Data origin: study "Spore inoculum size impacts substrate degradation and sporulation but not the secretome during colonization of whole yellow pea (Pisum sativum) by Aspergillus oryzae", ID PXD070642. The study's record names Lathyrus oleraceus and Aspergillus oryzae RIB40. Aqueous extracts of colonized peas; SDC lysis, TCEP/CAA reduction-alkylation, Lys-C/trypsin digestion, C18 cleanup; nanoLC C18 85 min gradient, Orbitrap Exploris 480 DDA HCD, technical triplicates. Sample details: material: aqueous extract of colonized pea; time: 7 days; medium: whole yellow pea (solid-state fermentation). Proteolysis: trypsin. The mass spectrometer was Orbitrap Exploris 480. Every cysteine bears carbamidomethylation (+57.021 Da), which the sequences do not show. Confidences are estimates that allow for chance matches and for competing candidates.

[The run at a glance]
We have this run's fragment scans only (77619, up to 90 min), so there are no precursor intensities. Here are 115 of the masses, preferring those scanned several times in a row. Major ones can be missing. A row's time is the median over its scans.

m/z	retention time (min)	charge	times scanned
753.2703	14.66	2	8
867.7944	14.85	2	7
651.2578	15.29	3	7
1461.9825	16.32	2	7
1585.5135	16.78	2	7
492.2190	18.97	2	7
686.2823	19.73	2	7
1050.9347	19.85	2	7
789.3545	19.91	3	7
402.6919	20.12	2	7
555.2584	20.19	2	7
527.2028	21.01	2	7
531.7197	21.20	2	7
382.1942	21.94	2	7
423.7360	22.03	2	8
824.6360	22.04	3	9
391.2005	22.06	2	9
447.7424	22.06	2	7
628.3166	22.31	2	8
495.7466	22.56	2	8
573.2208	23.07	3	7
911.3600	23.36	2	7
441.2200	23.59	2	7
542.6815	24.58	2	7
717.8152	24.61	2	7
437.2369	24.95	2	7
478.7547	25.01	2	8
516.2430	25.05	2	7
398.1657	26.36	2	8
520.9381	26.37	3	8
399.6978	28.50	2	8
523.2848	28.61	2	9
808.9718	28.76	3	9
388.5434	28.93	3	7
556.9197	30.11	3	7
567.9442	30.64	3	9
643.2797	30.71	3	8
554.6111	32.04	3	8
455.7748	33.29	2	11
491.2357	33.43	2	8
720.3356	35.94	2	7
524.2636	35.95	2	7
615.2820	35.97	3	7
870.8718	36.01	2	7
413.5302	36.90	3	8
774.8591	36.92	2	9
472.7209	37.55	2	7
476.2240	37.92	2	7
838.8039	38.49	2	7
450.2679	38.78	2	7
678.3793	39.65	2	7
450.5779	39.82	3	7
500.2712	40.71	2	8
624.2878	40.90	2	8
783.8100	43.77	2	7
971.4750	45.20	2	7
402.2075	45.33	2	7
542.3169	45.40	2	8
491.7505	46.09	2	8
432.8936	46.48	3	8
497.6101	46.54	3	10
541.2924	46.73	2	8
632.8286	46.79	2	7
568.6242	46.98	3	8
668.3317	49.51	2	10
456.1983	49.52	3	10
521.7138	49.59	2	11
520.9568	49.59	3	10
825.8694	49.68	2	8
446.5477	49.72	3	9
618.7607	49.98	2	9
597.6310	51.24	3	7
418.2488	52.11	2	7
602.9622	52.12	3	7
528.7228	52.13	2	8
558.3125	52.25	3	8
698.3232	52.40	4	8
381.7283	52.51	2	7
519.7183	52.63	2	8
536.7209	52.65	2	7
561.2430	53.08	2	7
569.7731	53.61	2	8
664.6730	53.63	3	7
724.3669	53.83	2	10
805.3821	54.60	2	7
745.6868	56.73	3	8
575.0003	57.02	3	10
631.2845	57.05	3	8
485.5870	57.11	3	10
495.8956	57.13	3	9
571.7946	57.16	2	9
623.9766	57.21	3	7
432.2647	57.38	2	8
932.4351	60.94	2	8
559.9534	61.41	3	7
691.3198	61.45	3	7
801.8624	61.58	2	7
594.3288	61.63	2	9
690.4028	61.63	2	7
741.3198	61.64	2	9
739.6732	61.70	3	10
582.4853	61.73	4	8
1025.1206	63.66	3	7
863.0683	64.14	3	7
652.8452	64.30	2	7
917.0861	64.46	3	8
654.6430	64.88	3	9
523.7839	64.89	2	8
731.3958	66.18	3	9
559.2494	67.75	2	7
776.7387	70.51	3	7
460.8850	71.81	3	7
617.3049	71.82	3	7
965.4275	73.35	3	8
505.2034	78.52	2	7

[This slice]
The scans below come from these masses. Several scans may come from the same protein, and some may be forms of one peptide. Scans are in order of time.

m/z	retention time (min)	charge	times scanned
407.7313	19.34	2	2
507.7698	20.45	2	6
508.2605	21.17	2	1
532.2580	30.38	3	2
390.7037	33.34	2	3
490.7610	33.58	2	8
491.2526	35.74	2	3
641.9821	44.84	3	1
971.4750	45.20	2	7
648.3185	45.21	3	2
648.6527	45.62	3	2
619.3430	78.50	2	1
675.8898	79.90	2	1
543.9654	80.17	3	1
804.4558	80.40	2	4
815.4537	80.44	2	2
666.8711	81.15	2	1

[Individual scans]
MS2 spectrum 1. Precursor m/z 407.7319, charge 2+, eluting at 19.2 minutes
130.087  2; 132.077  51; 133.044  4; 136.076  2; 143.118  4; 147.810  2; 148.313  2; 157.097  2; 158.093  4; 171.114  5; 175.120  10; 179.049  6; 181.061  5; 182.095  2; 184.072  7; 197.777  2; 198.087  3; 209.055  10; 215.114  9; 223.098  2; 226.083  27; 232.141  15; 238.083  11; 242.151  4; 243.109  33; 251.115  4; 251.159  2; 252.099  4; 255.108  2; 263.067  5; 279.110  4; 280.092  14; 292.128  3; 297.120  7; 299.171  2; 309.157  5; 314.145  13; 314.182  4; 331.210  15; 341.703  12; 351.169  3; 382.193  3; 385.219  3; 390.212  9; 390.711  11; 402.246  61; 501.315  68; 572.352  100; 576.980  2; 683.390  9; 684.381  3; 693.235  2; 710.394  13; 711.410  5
Annotation: 175.12 -> y1 +R; 232.14 -> y2 +G; 331.21 -> y3 +V; 402.25 -> y4 +A; 501.32 -> y5 +V; 251.16 -> y5²⁺; 572.35 -> y6 +A; 243.11 -> b2 +NQ; 314.15 -> b3 +A; 158.09 -> y1-NH3; 314.18 -> y3-NH3; 385.22 -> y4-NH3; 683.39 -> y7-NH3; 226.08 -> b2-NH3; 297.12 -> b3-NH3; 215.11 -> a2; 143.12 -> internal-AV-CO; 157.10 -> internal-VG; 171.11 -> internal-AV; 242.15 -> internal-AVA; 299.17 -> internal-QAV
Plausible peptides:
#1 NQAVAVGR: high, 99%
Protein: Glucoamylase (glaA, P36914)

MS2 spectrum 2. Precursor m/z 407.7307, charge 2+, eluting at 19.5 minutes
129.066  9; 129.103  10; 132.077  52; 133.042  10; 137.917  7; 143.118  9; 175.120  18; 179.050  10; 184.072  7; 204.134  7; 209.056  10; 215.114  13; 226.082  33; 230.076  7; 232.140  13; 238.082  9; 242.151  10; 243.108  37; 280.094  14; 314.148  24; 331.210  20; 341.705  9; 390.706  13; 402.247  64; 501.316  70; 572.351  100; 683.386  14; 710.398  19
Same precursor as scan 1 and at about the same time. Shared peaks include scan 1's b2, b3, y1, y2, y3, y4, y5 and y6.
Annotation: 175.12 -> y1 +R; 232.14 -> y2 +G; 331.21 -> y3 +V; 402.25 -> y4 +A; 501.32 -> y5 +V; 572.35 -> y6 +A; 243.11 -> b2 +NQ; 314.15 -> b3 +A; 683.39 -> y7-NH3; 226.08 -> b2-NH3; 215.11 -> a2; 242.15 -> internal-AVA
Plausible peptides:
#1 NQAVAVGR: high, 99%
Protein: Glucoamylase (glaA, P36914)

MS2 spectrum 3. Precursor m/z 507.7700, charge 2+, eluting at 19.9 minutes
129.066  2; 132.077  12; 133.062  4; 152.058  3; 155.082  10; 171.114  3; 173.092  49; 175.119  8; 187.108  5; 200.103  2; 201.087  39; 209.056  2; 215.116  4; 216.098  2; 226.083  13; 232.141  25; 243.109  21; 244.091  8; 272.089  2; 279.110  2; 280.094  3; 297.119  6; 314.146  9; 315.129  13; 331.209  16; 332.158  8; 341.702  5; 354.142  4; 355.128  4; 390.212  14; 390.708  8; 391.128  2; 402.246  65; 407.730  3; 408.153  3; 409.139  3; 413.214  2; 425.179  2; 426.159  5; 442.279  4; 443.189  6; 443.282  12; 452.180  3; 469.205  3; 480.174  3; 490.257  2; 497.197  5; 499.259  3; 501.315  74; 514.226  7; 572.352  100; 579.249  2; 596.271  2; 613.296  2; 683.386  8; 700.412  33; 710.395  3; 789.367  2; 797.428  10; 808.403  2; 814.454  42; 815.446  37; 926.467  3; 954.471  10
Relative to scan 1, this peptide measures about 200.08 Da heavier. The peaks in common include scan 1's y1, y2, y3, y4, y5 and y6. Shifted by that mass: that scan's b2 to 443.19 (b4 here), b3 to 514.23 (b5 here).
Annotation: 175.12 -> y1 +R; 232.14 -> y2 +G; 331.21 -> y3 +V; 402.25 -> y4 +A; 501.32 -> y5 +V; 572.35 -> y6 +A; 700.41 -> y7 +Q; 814.45 -> y8 +N; 407.73 -> y8²⁺; 201.09 -> b2 +AE; 315.13 -> b3 +N; 443.19 -> b4 +Q; 514.23 -> b5 +A; 613.30 -> b6 +V; 215.12 -> y2-NH3; 683.39 -> y7-NH3; 797.43 -> y8-NH3; 926.47 -> y9-NH3; 297.12 -> b3-H2O; 425.18 -> b4-H2O; 426.16 -> b4-NH3; 497.20 -> b5-NH3; 596.27 -> b6-NH3; 173.09 -> a2; 499.26 -> parent-NH3²⁺; 171.11 -> internal-AV; 200.10 -> internal-QA; 216.10 -> internal-EN-CO; 226.08 -> internal-EN-H2O; 243.11 -> internal-NQ; 244.09 -> internal-EN; 314.15 -> internal-NQA; 413.21 -> internal-NQAV
Plausible peptides:
#1 AENQAVAVGR: high, 99%
Protein: Glucoamylase (glaA, P36914)

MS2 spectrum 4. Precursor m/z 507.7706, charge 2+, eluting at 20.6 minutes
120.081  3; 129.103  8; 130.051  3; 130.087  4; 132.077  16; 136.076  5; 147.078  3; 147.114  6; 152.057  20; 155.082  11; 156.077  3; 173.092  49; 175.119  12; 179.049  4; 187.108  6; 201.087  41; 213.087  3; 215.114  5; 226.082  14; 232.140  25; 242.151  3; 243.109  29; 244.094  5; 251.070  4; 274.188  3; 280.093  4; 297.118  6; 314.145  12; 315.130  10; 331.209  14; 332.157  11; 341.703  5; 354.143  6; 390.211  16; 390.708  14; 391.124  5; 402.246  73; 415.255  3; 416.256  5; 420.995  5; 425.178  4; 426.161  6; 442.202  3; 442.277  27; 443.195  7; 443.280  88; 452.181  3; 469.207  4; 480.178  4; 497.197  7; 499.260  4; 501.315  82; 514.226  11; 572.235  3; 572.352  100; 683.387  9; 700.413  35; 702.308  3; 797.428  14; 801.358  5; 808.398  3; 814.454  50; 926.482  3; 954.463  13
The same precursor as scan 3. Shared peaks include that scan's y1, y2, y3, y4, y5, y6, y7 and y8.
Annotation: 175.12 -> y1 +R; 232.14 -> y2 +G; 331.21 -> y3 +V; 402.25 -> y4 +A; 501.32 -> y5 +V; 572.35 -> y6 +A; 700.41 -> y7 +Q; 814.45 -> y8 +N; 201.09 -> b2 +AE; 315.13 -> b3 +N; 514.23 -> b5 +QA; 215.11 -> y2-NH3; 683.39 -> y7-NH3; 797.43 -> y8-NH3; 297.12 -> b3-H2O; 425.18 -> b4-H2O; 426.16 -> b4-NH3; 497.20 -> b5-NH3; 173.09 -> a2; 499.26 -> parent-NH3²⁺; 226.08 -> internal-EN-H2O; 242.15 -> internal-AVA; 243.11 -> internal-NQ; 244.09 -> internal-EN; 314.15 -> internal-NQA
Plausible peptides:
#1 AENQAVAVGR: high, 99%
Protein: Glucoamylase (glaA, P36914)

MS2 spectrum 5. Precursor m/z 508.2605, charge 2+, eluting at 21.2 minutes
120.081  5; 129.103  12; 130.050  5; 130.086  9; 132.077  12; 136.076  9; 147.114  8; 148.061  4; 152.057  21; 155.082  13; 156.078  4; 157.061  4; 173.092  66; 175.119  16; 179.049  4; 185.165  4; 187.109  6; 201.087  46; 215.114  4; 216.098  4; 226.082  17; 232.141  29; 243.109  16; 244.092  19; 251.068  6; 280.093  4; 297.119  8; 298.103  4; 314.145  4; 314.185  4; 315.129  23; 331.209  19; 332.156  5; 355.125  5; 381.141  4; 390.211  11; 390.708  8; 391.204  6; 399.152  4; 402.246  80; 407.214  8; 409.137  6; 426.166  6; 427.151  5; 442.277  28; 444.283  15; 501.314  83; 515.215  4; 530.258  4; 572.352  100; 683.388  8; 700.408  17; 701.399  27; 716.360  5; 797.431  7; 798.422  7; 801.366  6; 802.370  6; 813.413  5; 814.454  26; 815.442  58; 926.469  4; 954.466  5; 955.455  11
Relative to scan 4, the neutral mass is about 0.98 Da heavier. Shared peaks include that scan's b2, b3, y1, y2, y3, y4, y5 and y6. Shifted by that mass: that scan's b5 to 515.22, y7 to 701.40, y8 to 815.44.
Annotation: 175.12 -> y1 +R; 232.14 -> y2 +G; 331.21 -> y3 +V; 402.25 -> y4 +A; 501.31 -> y5 +V; 572.35 -> y6 +A; 701.40 -> y7 +Q[Deamidated]; 815.44 -> y8 +N; 201.09 -> b2 +AE; 315.13 -> b3 +N; 515.22 -> b5 +Q[Deamidated]A; 215.11 -> y2-NH3; 314.19 -> y3-NH3; 926.47 -> y9-H2O; 297.12 -> b3-H2O; 298.10 -> b3-NH3; 426.17 -> b4-H2O; 427.15 -> b4-NH3; 173.09 -> a2; 216.10 -> internal-EN-CO; 226.08 -> internal-EN-H2O; 244.09 -> internal-EN
Plausible peptides:
#1 AENQ[Deamidated]AVAVGR: fairly high, 90%
#2 AEN[Deamidated]QAVAVGR: very low, 5%
Same sequence; the site is what is uncertain.
Protein: Glucoamylase (glaA, P36914)

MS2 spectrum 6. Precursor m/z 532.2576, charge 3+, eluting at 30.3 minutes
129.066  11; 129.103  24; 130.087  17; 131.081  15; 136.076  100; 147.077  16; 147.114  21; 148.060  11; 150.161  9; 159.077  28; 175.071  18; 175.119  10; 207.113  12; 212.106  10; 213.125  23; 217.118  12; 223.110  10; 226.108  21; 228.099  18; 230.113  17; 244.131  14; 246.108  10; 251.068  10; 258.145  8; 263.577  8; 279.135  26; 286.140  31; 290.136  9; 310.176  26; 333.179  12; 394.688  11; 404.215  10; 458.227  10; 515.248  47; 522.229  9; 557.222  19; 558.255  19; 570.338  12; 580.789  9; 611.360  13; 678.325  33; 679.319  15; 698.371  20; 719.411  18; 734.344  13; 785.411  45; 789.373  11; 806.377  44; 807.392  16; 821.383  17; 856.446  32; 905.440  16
Annotation: 147.11 -> y1 +K; 310.18 -> y2 +Y; 698.37 -> y6; 856.45 -> y8 +AS; 175.07 -> b2 +SS; 246.11 -> b3 +A; 129.10 -> y1-H2O; 130.09 -> y1-NH3; 228.10 -> b3-H2O; 558.26 -> b7-H2O; 147.08 -> a2; 230.11 -> internal-SAA; 244.13 -> internal-AAT; 290.14 -> internal-STT; 136.08 -> Y immonium
Plausible peptides:
#1 SSAATGTYASSTTVYK: fairly high, 90%
Protein: Glucoamylase (glaA, P36914)

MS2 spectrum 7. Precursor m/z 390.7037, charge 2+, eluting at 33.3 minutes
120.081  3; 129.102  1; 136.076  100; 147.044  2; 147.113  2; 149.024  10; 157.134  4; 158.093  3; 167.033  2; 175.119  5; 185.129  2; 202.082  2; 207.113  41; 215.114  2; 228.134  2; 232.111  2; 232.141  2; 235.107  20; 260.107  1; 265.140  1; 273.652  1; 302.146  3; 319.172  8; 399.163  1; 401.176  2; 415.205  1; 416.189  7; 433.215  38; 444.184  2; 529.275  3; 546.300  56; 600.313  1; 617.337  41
Annotation: 175.12 -> y1 +R; 232.14 -> y2 +G; 319.17 -> y3 +S; 433.22 -> y4 +N; 546.30 -> y5 +I; 273.65 -> y5²⁺; 617.34 -> y6 +A; 235.11 -> b2 +YA; 158.09 -> y1-NH3; 215.11 -> y2-NH3; 302.15 -> y3-NH3; 415.21 -> y4-H2O; 416.19 -> y4-NH3; 529.28 -> y5-NH3; 265.14 -> y5-NH3²⁺; 600.31 -> y6-NH3; 207.11 -> a2; 157.13 -> internal-AI-CO; 185.13 -> internal-AI; 202.08 -> internal-NS; 228.13 -> internal-IN; 136.08 -> Y immonium
Plausible peptides:
#1 YAINSGR: high, 99%
Protein: Glucoamylase (glaA, P36914)

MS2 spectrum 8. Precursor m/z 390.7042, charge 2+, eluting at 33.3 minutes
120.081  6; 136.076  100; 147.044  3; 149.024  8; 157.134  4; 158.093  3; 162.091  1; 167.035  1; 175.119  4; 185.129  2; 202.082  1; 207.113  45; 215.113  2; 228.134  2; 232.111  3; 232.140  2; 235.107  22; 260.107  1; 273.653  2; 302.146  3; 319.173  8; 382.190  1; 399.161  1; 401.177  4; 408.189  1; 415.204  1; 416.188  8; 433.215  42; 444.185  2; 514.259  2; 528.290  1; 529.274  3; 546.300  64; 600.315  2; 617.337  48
Same precursor as scan 7 and at about the same time. Recurring here: scan 7's b2, y1, y2, y3, y4, y5, y5²⁺ and y6.
Annotation: 175.12 -> y1 +R; 232.14 -> y2 +G; 319.17 -> y3 +S; 433.22 -> y4 +N; 546.30 -> y5 +I; 273.65 -> y5²⁺; 617.34 -> y6 +A; 235.11 -> b2 +YA; 158.09 -> y1-NH3; 215.11 -> y2-NH3; 302.15 -> y3-NH3; 415.20 -> y4-H2O; 416.19 -> y4-NH3; 528.29 -> y5-H2O; 529.27 -> y5-NH3; 600.32 -> y6-NH3; 207.11 -> a2; 382.19 -> parent-NH3²⁺; 157.13 -> internal-AI-CO; 185.13 -> internal-AI; 202.08 -> internal-NS; 228.13 -> internal-IN; 136.08 -> Y immonium
Plausible peptides:
#1 YAINSGR: high, 99%
Protein: Glucoamylase (glaA, P36914)

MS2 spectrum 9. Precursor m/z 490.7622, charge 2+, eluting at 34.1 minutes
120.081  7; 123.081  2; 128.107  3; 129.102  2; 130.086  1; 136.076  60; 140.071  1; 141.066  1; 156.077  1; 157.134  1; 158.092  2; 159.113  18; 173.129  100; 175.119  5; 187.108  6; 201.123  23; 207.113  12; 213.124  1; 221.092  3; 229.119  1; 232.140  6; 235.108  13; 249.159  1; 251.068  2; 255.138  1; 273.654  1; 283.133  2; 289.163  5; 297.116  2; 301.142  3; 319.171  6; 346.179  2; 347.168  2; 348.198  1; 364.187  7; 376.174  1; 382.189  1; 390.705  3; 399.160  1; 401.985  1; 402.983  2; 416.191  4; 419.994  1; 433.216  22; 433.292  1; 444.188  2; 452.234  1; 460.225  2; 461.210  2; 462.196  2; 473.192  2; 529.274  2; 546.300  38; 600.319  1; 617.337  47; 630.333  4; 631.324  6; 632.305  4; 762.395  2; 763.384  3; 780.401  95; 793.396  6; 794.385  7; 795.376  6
Relative to scan 8, this peptide measures about 200.12 Da heavier. Recurring here: scan 8's y1, y2, y3, y4, y5, y5²⁺ and y6.
Annotation: 175.12 -> y1 +R; 232.14 -> y2 +G; 319.17 -> y3 +S; 433.22 -> y4 +N; 546.30 -> y5 +I; 273.65 -> y5²⁺; 617.34 -> y6 +A; 780.40 -> y7 +Y; 390.71 -> y7²⁺; 201.12 -> b2 +SI; 364.19 -> b3 +Y; 158.09 -> y1-NH3; 416.19 -> y4-NH3; 529.27 -> y5-NH3; 762.40 -> y7-H2O; 382.19 -> y7-NH3²⁺; 346.18 -> b3-H2O; 173.13 -> a2; 207.11 -> internal-YA-CO; 235.11 -> internal-YA; 136.08 -> Y immonium
Plausible peptides:
#1 SIYAINSGR: high, 99%
Protein: Glucoamylase (glaA, P36914)

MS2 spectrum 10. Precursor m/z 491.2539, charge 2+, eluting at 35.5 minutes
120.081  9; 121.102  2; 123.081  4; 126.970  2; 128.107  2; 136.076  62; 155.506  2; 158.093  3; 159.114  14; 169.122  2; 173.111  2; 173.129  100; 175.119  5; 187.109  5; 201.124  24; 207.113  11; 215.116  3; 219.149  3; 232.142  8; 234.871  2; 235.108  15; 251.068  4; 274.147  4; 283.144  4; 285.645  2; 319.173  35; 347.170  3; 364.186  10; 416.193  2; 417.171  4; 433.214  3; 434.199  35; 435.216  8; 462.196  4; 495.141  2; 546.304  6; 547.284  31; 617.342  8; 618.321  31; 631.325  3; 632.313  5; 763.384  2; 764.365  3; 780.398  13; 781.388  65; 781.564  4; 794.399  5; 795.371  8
Relative to scan 9, this peptide measures about 0.98 Da heavier. Recurring here: that scan's b2, b3, y1, y2 and y3. Moved by the same mass, divided by the ion's charge: scan 9's y4 to 434.20, y5 to 547.28, y5²⁺ to 274.15, y6 to 618.32, y7 to 781.39.
Annotation: 175.12 -> y1 +R; 232.14 -> y2 +G; 319.17 -> y3 +S; 434.20 -> y4 +N[Deamidated]; 547.28 -> y5 +I; 274.15 -> y5²⁺; 618.32 -> y6 +A; 781.39 -> y7 +Y; 201.12 -> b2 +SI; 364.19 -> b3 +Y; 158.09 -> y1-NH3; 215.12 -> y2-NH3; 416.19 -> y4-H2O; 417.17 -> y4-NH3; 764.37 -> y7-NH3; 173.13 -> a2; 207.11 -> internal-YA-CO; 235.11 -> internal-YA; 136.08 -> Y immonium
Plausible peptides:
#1 SIYAIN[Deamidated]SGR: high, 99%
Protein: Glucoamylase (glaA, P36914)

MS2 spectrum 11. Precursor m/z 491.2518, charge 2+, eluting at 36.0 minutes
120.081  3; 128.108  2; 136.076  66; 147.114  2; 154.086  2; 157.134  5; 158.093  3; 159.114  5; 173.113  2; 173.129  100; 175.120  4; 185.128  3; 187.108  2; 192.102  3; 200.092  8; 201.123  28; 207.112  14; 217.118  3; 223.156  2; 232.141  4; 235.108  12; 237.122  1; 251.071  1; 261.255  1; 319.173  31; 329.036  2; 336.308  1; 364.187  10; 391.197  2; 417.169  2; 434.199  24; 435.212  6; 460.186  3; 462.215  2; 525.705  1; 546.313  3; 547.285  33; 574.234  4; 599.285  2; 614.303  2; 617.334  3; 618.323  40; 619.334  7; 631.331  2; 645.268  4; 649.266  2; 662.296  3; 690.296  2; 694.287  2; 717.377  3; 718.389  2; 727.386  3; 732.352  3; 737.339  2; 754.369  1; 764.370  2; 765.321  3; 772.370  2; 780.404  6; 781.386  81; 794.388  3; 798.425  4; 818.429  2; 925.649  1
Same precursor as scan 10 and at about the same time. Shared peaks include that scan's b3, y1, y2, y3, y4, y5, y6 and y7.
Annotation: 175.12 -> y1 +R; 232.14 -> y2 +G; 319.17 -> y3 +S; 434.20 -> y4 +N[Deamidated]; 547.29 -> y5 +I; 618.32 -> y6 +A; 781.39 -> y7 +Y; 391.20 -> y7²⁺; 201.12 -> b2 +SI; 364.19 -> b3 +Y; 158.09 -> y1-NH3; 417.17 -> y4-NH3; 732.35 -> b7-H2O; 173.13 -> a2; 157.13 -> internal-AI-CO; 185.13 -> internal-AI; 207.11 -> internal-YA-CO; 235.11 -> internal-YA; 136.08 -> Y immonium
Plausible peptides:
#1 SIYAIN[Deamidated]SGR: high, 99%
Protein: Glucoamylase (glaA, P36914)

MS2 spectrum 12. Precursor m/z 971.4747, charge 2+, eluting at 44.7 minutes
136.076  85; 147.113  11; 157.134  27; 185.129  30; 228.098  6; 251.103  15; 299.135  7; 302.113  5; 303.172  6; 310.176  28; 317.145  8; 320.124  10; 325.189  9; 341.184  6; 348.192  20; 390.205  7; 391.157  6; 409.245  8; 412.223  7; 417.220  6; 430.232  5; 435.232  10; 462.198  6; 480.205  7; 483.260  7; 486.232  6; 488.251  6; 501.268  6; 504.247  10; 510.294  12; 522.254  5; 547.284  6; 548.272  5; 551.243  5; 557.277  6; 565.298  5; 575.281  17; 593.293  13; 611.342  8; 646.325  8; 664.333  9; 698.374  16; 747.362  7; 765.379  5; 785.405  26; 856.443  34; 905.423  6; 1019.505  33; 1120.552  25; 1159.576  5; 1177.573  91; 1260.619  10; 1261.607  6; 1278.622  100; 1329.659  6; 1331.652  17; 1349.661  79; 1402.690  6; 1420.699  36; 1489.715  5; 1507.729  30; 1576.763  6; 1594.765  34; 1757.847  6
Against scan 6, this peptide measures about 347.18 Da heavier. Recurring here: that scan's y1, y2, y6 and y8. Shifted by that mass: that scan's b2 to 522.25 (b5 here), b3 to 593.29 (b6 here).
Annotation: 147.11 -> y1 +K; 310.18 -> y2 +Y; 409.25 -> y3 +V; 510.29 -> y4 +T; 611.34 -> y5 +T; 698.37 -> y6 +S; 785.41 -> y7 +S; 856.44 -> y8 +A; 1019.51 -> y9 +Y; 1120.55 -> y10 +T; 1177.57 -> y11 +G; 1278.62 -> y12 +T; 1349.66 -> y13 +A; 1420.70 -> y14 +A; 1507.73 -> y15 +S; 1594.77 -> y16 +S; 185.13 -> b2 +AL; 348.19 -> b3 +Y; 522.25 -> b5 +SS; 593.29 -> b6 +A; 664.33 -> b7 +A; 765.38 -> b8 +T; 1159.58 -> y11-H2O; 1260.62 -> y12-H2O; 1261.61 -> y12-NH3; 1331.65 -> y13-H2O; 1402.69 -> y14-H2O; 1489.72 -> y15-H2O; 1576.76 -> y16-H2O; 504.25 -> b5-H2O; 575.28 -> b6-H2O; 646.33 -> b7-H2O; 747.36 -> b8-H2O; 157.13 -> a2; 565.30 -> a6; 251.10 -> internal-YS; 317.15 -> internal-SSAA; 136.08 -> Y immonium
Plausible peptides:
#1 ALYSSAATGTYASSTTVYK: high, 99%
Protein: Glucoamylase (glaA, P36914)

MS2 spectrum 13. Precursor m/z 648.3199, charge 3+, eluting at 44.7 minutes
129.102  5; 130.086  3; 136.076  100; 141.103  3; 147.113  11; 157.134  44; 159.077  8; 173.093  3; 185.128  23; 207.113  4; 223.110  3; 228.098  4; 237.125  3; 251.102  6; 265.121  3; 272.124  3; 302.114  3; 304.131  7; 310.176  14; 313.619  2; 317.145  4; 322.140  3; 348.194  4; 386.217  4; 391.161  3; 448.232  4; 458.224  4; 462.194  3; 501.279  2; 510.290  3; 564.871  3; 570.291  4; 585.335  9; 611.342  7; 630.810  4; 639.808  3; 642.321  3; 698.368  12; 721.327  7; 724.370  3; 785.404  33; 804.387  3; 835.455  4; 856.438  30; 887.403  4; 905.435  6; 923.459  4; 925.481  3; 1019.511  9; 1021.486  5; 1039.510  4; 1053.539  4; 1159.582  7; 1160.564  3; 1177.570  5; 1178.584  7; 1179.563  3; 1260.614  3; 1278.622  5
Annotation: 147.11 -> y1 +K; 310.18 -> y2 +Y; 510.29 -> y4 +TV; 611.34 -> y5 +T; 698.37 -> y6 +S; 785.40 -> y7 +S; 856.44 -> y8 +A; 1019.51 -> y9 +Y; 1177.57 -> y11 +GT; 1278.62 -> y12 +T; 639.81 -> y12²⁺; 185.13 -> b2 +AL; 348.19 -> b3 +Y; 923.46 -> b10; 129.10 -> y1-H2O; 130.09 -> y1-NH3; 1159.58 -> y11-H2O; 1160.56 -> y11-NH3; 1260.61 -> y12-H2O; 630.81 -> y12-H2O²⁺; 804.39 -> b9-H2O; 905.44 -> b10-H2O; 157.13 -> a2; 642.32 -> parent-NH3³⁺; 159.08 -> internal-SA; 173.09 -> internal-AT; 223.11 -> internal-YS-CO; 237.13 -> internal-TY-CO; 251.10 -> internal-YS; 265.12 -> internal-TY; 304.13 -> internal-GTY-H2O; 317.15 -> internal-SSAA; 322.14 -> internal-GTY; 136.08 -> Y immonium
Plausible peptides:
#1 ALYSSAATGTYASSTTVYK isolated at M+1: high, 99%
Protein: Glucoamylase (glaA, P36914)

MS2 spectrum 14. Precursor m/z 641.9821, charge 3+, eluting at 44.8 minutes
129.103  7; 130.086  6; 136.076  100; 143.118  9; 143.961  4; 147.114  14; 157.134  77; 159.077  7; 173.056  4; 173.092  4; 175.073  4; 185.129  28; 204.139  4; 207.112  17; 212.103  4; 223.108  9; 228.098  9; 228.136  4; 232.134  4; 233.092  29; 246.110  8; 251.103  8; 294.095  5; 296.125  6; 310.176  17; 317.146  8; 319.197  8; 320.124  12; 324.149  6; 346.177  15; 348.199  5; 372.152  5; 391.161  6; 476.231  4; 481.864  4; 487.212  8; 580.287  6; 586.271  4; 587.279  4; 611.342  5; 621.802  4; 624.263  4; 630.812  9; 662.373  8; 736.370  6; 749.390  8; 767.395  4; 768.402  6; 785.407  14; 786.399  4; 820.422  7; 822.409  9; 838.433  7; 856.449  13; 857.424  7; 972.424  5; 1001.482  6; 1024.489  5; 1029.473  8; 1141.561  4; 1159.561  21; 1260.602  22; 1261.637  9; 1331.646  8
Annotation: none made
Plausible peptides: no confident match

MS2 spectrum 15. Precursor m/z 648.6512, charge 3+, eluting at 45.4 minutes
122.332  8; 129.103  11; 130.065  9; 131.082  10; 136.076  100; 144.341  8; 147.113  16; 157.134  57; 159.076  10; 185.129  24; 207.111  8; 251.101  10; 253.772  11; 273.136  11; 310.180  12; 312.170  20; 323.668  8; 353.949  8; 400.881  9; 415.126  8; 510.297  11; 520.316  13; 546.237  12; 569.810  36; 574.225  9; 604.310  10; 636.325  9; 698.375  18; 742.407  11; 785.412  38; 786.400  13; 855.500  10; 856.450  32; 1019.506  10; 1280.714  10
Annotation: 147.11 -> y1 +K; 310.18 -> y2 +Y; 510.30 -> y4 +TV; 698.38 -> y6 +ST; 785.41 -> y7 +S; 856.45 -> y8 +A; 1019.51 -> y9 +Y; 185.13 -> b2 +AL; 129.10 -> y1-H2O; 157.13 -> a2; 131.08 -> internal-SA-CO; 159.08 -> internal-SA; 136.08 -> Y immonium
Plausible peptides:
#1 ALYSSAATGTYASSTTVYK isolated at M+2: fairly high, 90%
Protein: Glucoamylase (glaA, P36914)

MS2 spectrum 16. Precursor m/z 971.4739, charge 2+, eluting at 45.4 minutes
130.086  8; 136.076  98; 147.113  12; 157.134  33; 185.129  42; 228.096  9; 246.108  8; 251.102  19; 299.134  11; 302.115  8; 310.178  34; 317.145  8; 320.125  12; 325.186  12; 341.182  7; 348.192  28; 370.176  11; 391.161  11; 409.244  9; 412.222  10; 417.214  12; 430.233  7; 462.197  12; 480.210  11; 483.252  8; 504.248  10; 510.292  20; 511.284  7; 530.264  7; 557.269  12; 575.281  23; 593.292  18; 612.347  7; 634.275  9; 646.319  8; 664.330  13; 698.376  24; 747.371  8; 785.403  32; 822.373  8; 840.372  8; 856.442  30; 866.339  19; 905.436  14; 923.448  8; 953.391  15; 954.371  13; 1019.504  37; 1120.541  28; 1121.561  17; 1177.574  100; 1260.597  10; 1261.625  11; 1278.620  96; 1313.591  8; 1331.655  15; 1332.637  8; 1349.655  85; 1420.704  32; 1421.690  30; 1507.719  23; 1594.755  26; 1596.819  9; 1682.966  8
The same precursor as scan 12. Shared peaks include that scan's y9, y10, y11, y12, y13, y14, y15 and y16.
Annotation: 147.11 -> y1 +K; 310.18 -> y2 +Y; 409.24 -> y3 +V; 510.29 -> y4 +T; 698.38 -> y6 +ST; 785.40 -> y7 +S; 856.44 -> y8 +A; 1019.50 -> y9 +Y; 1120.54 -> y10 +T; 1177.57 -> y11 +G; 1278.62 -> y12 +T; 1349.66 -> y13 +A; 1420.70 -> y14 +A; 1507.72 -> y15 +S; 1594.76 -> y16 +S; 185.13 -> b2 +AL; 348.19 -> b3 +Y; 593.29 -> b6 +SSA; 664.33 -> b7 +A; 923.45 -> b10 +TGT; 130.09 -> y1-NH3; 1260.60 -> y12-H2O; 1331.66 -> y13-H2O; 1332.64 -> y13-NH3; 417.21 -> b4-H2O; 504.25 -> b5-H2O; 575.28 -> b6-H2O; 646.32 -> b7-H2O; 747.37 -> b8-H2O; 905.44 -> b10-H2O; 1313.59 -> b14-H2O; 157.13 -> a2; 228.10 -> internal-SSA-H2O; 246.11 -> internal-SSA; 251.10 -> internal-YS; 317.15 -> internal-SSAA; 136.08 -> Y immonium
Plausible peptides:
#1 ALYSSAATGTYASSTTVYK: high, 99%
Protein: Glucoamylase (glaA, P36914)

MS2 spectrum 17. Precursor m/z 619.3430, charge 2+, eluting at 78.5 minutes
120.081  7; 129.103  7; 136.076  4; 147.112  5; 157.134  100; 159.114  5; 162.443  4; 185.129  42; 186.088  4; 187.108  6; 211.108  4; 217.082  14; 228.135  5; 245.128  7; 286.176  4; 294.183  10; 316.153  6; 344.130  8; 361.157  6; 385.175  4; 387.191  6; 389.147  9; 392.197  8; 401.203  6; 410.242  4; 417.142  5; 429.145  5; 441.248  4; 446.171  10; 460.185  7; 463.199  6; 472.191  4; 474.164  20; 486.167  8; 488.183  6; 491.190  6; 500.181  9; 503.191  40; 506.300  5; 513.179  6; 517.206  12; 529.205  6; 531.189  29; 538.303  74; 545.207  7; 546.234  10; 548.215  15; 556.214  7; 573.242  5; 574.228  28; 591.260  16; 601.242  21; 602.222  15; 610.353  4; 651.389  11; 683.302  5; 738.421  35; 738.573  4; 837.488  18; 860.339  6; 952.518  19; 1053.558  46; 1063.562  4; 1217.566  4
Annotation: 147.11 -> y1 +K; 294.18 -> y2 +F; 441.25 -> y3 +F; 538.30 -> y4 +P; 651.39 -> y5 +L; 738.42 -> y6 +S; 837.49 -> y7 +V; 952.52 -> y8 +D; 1053.56 -> y9 +T; 185.13 -> b2 +AI; 286.18 -> b3 +T; 401.20 -> b4 +D; 129.10 -> y1-H2O; 410.24 -> y7-H2O²⁺; 157.13 -> a2; 159.11 -> internal-VS-CO; 187.11 -> internal-VS; 217.08 -> internal-TD; 245.13 -> internal-PF; 316.15 -> internal-TDV; 392.20 -> internal-PFF; 120.08 -> F immonium
Plausible peptides:
#1 AITDVSLPFFK: high, 99%
Protein: Glucoamylase (glaA, P36914)

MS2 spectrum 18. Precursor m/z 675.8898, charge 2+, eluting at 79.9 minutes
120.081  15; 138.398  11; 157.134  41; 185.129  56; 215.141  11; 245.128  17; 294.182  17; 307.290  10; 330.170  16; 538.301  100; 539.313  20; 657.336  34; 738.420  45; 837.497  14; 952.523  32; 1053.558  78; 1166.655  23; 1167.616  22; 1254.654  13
Against scan 17, this peptide measures about 113.09 Da heavier. Recurring here: that scan's y2, y4, y6, y7, y8 and y9.
Annotation: 294.18 -> y2 +FK; 538.30 -> y4 +PF; 738.42 -> y6 +SL; 837.50 -> y7 +V; 952.52 -> y8 +D; 1053.56 -> y9 +T; 1166.66 -> y10 +I; 185.13 -> b2 +LA; 157.13 -> a2; 215.14 -> internal-IT; 245.13 -> internal-PF; 120.08 -> F immonium
Plausible peptides:
#1 LAITDVSLPFFK: high, 99%
Protein: Glucoamylase (glaA, P36914)

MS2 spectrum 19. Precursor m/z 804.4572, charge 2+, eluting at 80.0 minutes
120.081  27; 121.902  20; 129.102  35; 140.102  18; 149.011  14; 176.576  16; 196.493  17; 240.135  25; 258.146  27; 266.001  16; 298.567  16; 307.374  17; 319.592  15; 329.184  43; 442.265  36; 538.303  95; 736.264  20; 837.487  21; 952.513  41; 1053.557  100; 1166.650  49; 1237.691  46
Compared with scan 18, the neutral mass is about 257.13 Da heavier. Shared peaks include that scan's y4, y7, y8, y9 and y10. Shifted by that mass: scan 18's b2 to 442.27 (b5 here).
Annotation: 538.30 -> y4; 837.49 -> y7 +VSL; 952.51 -> y8 +D; 1053.56 -> y9 +T; 1166.65 -> y10 +I; 1237.69 -> y11 +A; 258.15 -> b3 +IGS; 442.27 -> b5 +LA; 129.10 -> y1-H2O; 240.14 -> b3-H2O; 329.18 -> internal-GSLA; 120.08 -> F immonium
Plausible peptides:
#1 IGSLAITDVSLPFFK: high, 99%
Protein: Glucoamylase (glaA, P36914)

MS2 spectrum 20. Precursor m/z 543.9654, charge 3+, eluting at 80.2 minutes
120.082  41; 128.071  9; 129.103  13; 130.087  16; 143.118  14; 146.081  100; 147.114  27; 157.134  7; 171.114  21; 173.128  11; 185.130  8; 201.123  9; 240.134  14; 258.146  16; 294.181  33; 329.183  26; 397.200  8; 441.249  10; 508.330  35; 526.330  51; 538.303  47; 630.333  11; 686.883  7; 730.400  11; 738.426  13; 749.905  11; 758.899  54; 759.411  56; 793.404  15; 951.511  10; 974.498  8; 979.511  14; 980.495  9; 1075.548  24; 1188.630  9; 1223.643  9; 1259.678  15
Against scan 19, this peptide measures about 21.97 Da heavier. Recurring here: that scan's b3 and y4. Shifted by that mass: that scan's y8 to 974.50, y9 to 1075.55, y10 to 1188.63, y11 to 1259.68.
Annotation: 147.11 -> y1 +K; 294.18 -> y2 +F; 441.25 -> y3 +F; 538.30 -> y4 +P; 738.43 -> y6 +SL; 974.50 -> y8 +D[Cation:Na]V; 1075.55 -> y9 +T; 1188.63 -> y10 +I; 1259.68 -> y11 +A; 630.33 -> y11²⁺; 686.88 -> y12²⁺ +L; 730.40 -> y13²⁺ +S; 758.90 -> y14²⁺ +G; 171.11 -> b2 +IG; 258.15 -> b3 +S; 793.40 -> b8; 979.51 -> b10 +VS; 129.10 -> y1-H2O; 130.09 -> y1-NH3; 749.91 -> y14-H2O²⁺; 240.13 -> b3-H2O; 143.12 -> a2; 951.51 -> a10; 157.13 -> internal-LA-CO; 173.13 -> internal-SL-CO; 185.13 -> internal-LA; 201.12 -> internal-SL; 329.18 -> internal-GSLA; 120.08 -> F immonium
Plausible peptides:
#1 IGSLAITDVSLPFFK plus a sodium ion in place of a proton (+21.982 Da), site not determined: fairly high, 90%
Protein: Glucoamylase (glaA, P36914)

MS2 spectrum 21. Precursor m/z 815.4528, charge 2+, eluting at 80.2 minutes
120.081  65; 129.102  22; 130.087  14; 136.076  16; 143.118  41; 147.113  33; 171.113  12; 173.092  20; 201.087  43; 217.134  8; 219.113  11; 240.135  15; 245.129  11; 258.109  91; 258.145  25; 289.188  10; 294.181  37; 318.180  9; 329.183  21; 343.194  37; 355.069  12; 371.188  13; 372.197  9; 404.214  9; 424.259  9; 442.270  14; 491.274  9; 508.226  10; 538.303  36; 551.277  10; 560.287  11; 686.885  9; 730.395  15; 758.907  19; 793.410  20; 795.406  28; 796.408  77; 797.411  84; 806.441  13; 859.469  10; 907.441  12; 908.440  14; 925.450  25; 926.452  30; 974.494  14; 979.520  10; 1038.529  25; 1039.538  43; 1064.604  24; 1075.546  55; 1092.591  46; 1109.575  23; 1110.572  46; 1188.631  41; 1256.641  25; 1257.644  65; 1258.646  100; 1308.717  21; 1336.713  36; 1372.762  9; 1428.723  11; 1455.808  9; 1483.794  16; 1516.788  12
The same neutral mass as scan 20, at another charge and at about the same time. Shared peaks include that scan's y2, y4, y8, y9, y10, y12²⁺, y13²⁺ and y14²⁺.
Annotation: 147.11 -> y1 +K; 294.18 -> y2 +F; 538.30 -> y4 +PF; 974.49 -> y8; 1075.55 -> y9 +T; 1188.63 -> y10 +I; 1372.76 -> y12 +LA; 686.89 -> y12²⁺; 730.40 -> y13²⁺ +S; 1516.79 -> y14 +G; 758.91 -> y14²⁺; 171.11 -> b2 +IG; 258.15 -> b3 +S; 442.27 -> b5 +LA; 793.41 -> b8 +ITD[Cation:Na]; 979.52 -> b10 +VS; 1092.59 -> b11 +L; 1336.71 -> b13 +PF; 1483.79 -> b14 +F; 129.10 -> y1-H2O; 130.09 -> y1-NH3; 240.14 -> b3-H2O; 424.26 -> b5-H2O; 143.12 -> a2; 1064.60 -> a11; 1308.72 -> a13; 806.44 -> parent-H2O²⁺; 329.18 -> internal-GSLA; 120.08 -> F immonium
Plausible peptides:
#1 IGSLAITDVSLPFFK, carrying a sodium ion in place of a proton (+21.982 Da) at an undetermined site: fairly high, 90%
Protein: Glucoamylase (glaA, P36914)

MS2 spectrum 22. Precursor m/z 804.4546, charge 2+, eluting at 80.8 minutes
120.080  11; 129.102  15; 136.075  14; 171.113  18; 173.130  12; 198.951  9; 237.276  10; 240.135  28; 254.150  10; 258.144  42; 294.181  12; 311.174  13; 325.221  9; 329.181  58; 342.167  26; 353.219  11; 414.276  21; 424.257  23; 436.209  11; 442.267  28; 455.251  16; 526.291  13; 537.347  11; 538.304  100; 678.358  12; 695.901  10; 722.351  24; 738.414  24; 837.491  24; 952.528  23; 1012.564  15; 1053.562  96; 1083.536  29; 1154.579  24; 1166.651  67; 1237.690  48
Same precursor as scan 19. The peaks in common include that scan's b3, b5, y4, y7, y8, y9, y10 and y11.
Annotation: 294.18 -> y2 +FK; 538.30 -> y4 +PF; 738.41 -> y6 +SL; 837.49 -> y7 +V; 952.53 -> y8 +D; 1053.56 -> y9 +T; 1166.65 -> y10 +I; 1237.69 -> y11 +A; 171.11 -> b2 +IG; 258.14 -> b3 +S; 442.27 -> b5 +LA; 129.10 -> y1-H2O; 240.14 -> b3-H2O; 353.22 -> b4-H2O; 424.26 -> b5-H2O; 537.35 -> b6-H2O; 329.18 -> internal-GSLA; 120.08 -> F immonium
Plausible peptides:
#1 IGSLAITDVSLPFFK: high, 99%
Protein: Glucoamylase (glaA, P36914)

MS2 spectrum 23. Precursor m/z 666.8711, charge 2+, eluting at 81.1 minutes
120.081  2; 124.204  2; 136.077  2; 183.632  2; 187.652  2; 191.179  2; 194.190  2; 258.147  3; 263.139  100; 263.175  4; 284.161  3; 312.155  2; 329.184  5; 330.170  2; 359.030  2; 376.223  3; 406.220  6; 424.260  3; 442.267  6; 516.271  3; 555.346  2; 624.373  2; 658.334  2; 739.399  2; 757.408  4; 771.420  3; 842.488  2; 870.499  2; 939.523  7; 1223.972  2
Relative to scan 22, this peptide measures about 275.17 Da lighter. Shared peaks include scan 22's b3 and b5. Moved by the same mass: scan 22's y4 to 263.14 (y2 here).
Annotation: 263.14 -> y2 +PF; 376.22 -> y3 +L; 258.15 -> b3 +IGS; 442.27 -> b5 +LA; 555.35 -> b6 +I; 771.42 -> b8 +TD; 870.50 -> b9 +V; 424.26 -> b5-H2O; 939.52 -> b10-H2O; 329.18 -> internal-GSLA; 120.08 -> F immonium
Plausible peptides:
#1 IGSLAITDVSLPF: high, 98%
Protein: Glucoamylase (glaA, P36914)

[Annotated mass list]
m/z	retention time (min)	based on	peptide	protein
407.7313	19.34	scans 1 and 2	NQAVAVGR	glaA
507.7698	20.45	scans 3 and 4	AENQAVAVGR	glaA
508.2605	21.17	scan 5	AENQ[Deamidated]AVAVGR (site uncertain)	glaA
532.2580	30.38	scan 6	SSAATGTYASSTTVYK	glaA
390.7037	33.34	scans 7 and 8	YAINSGR	glaA
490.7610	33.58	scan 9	SIYAINSGR	glaA
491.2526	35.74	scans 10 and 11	SIYAIN[Deamidated]SGR	glaA
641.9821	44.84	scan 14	not assigned	-
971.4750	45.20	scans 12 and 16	ALYSSAATGTYASSTTVYK	glaA
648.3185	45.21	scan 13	ALYSSAATGTYASSTTVYK isolated at M+1	glaA
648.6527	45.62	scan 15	ALYSSAATGTYASSTTVYK isolated at M+2	glaA
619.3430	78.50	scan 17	AITDVSLPFFK	glaA
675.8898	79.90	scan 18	LAITDVSLPFFK	glaA
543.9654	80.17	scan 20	IGSLAITDVSLPFFK and a sodium ion in place of a proton (+21.982 Da), position not fixed by the fragments	glaA
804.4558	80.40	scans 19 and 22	IGSLAITDVSLPFFK	glaA
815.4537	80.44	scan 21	IGSLAITDVSLPFFK + a sodium ion in place of a proton (+21.982 Da) (site open)	glaA
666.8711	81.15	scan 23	IGSLAITDVSLPF	glaA

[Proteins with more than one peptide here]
- Scans 1, 2, 3, 4, 5, 6, 7, 8, 9, 10, 11, 12, 13, 15, 16, 17, 18, 19, 20, 21, 22 and 23: 10 peptides of Glucoamylase (glaA, P36914). These scans cover residues 313-331 and 364-397 of its 612 residues.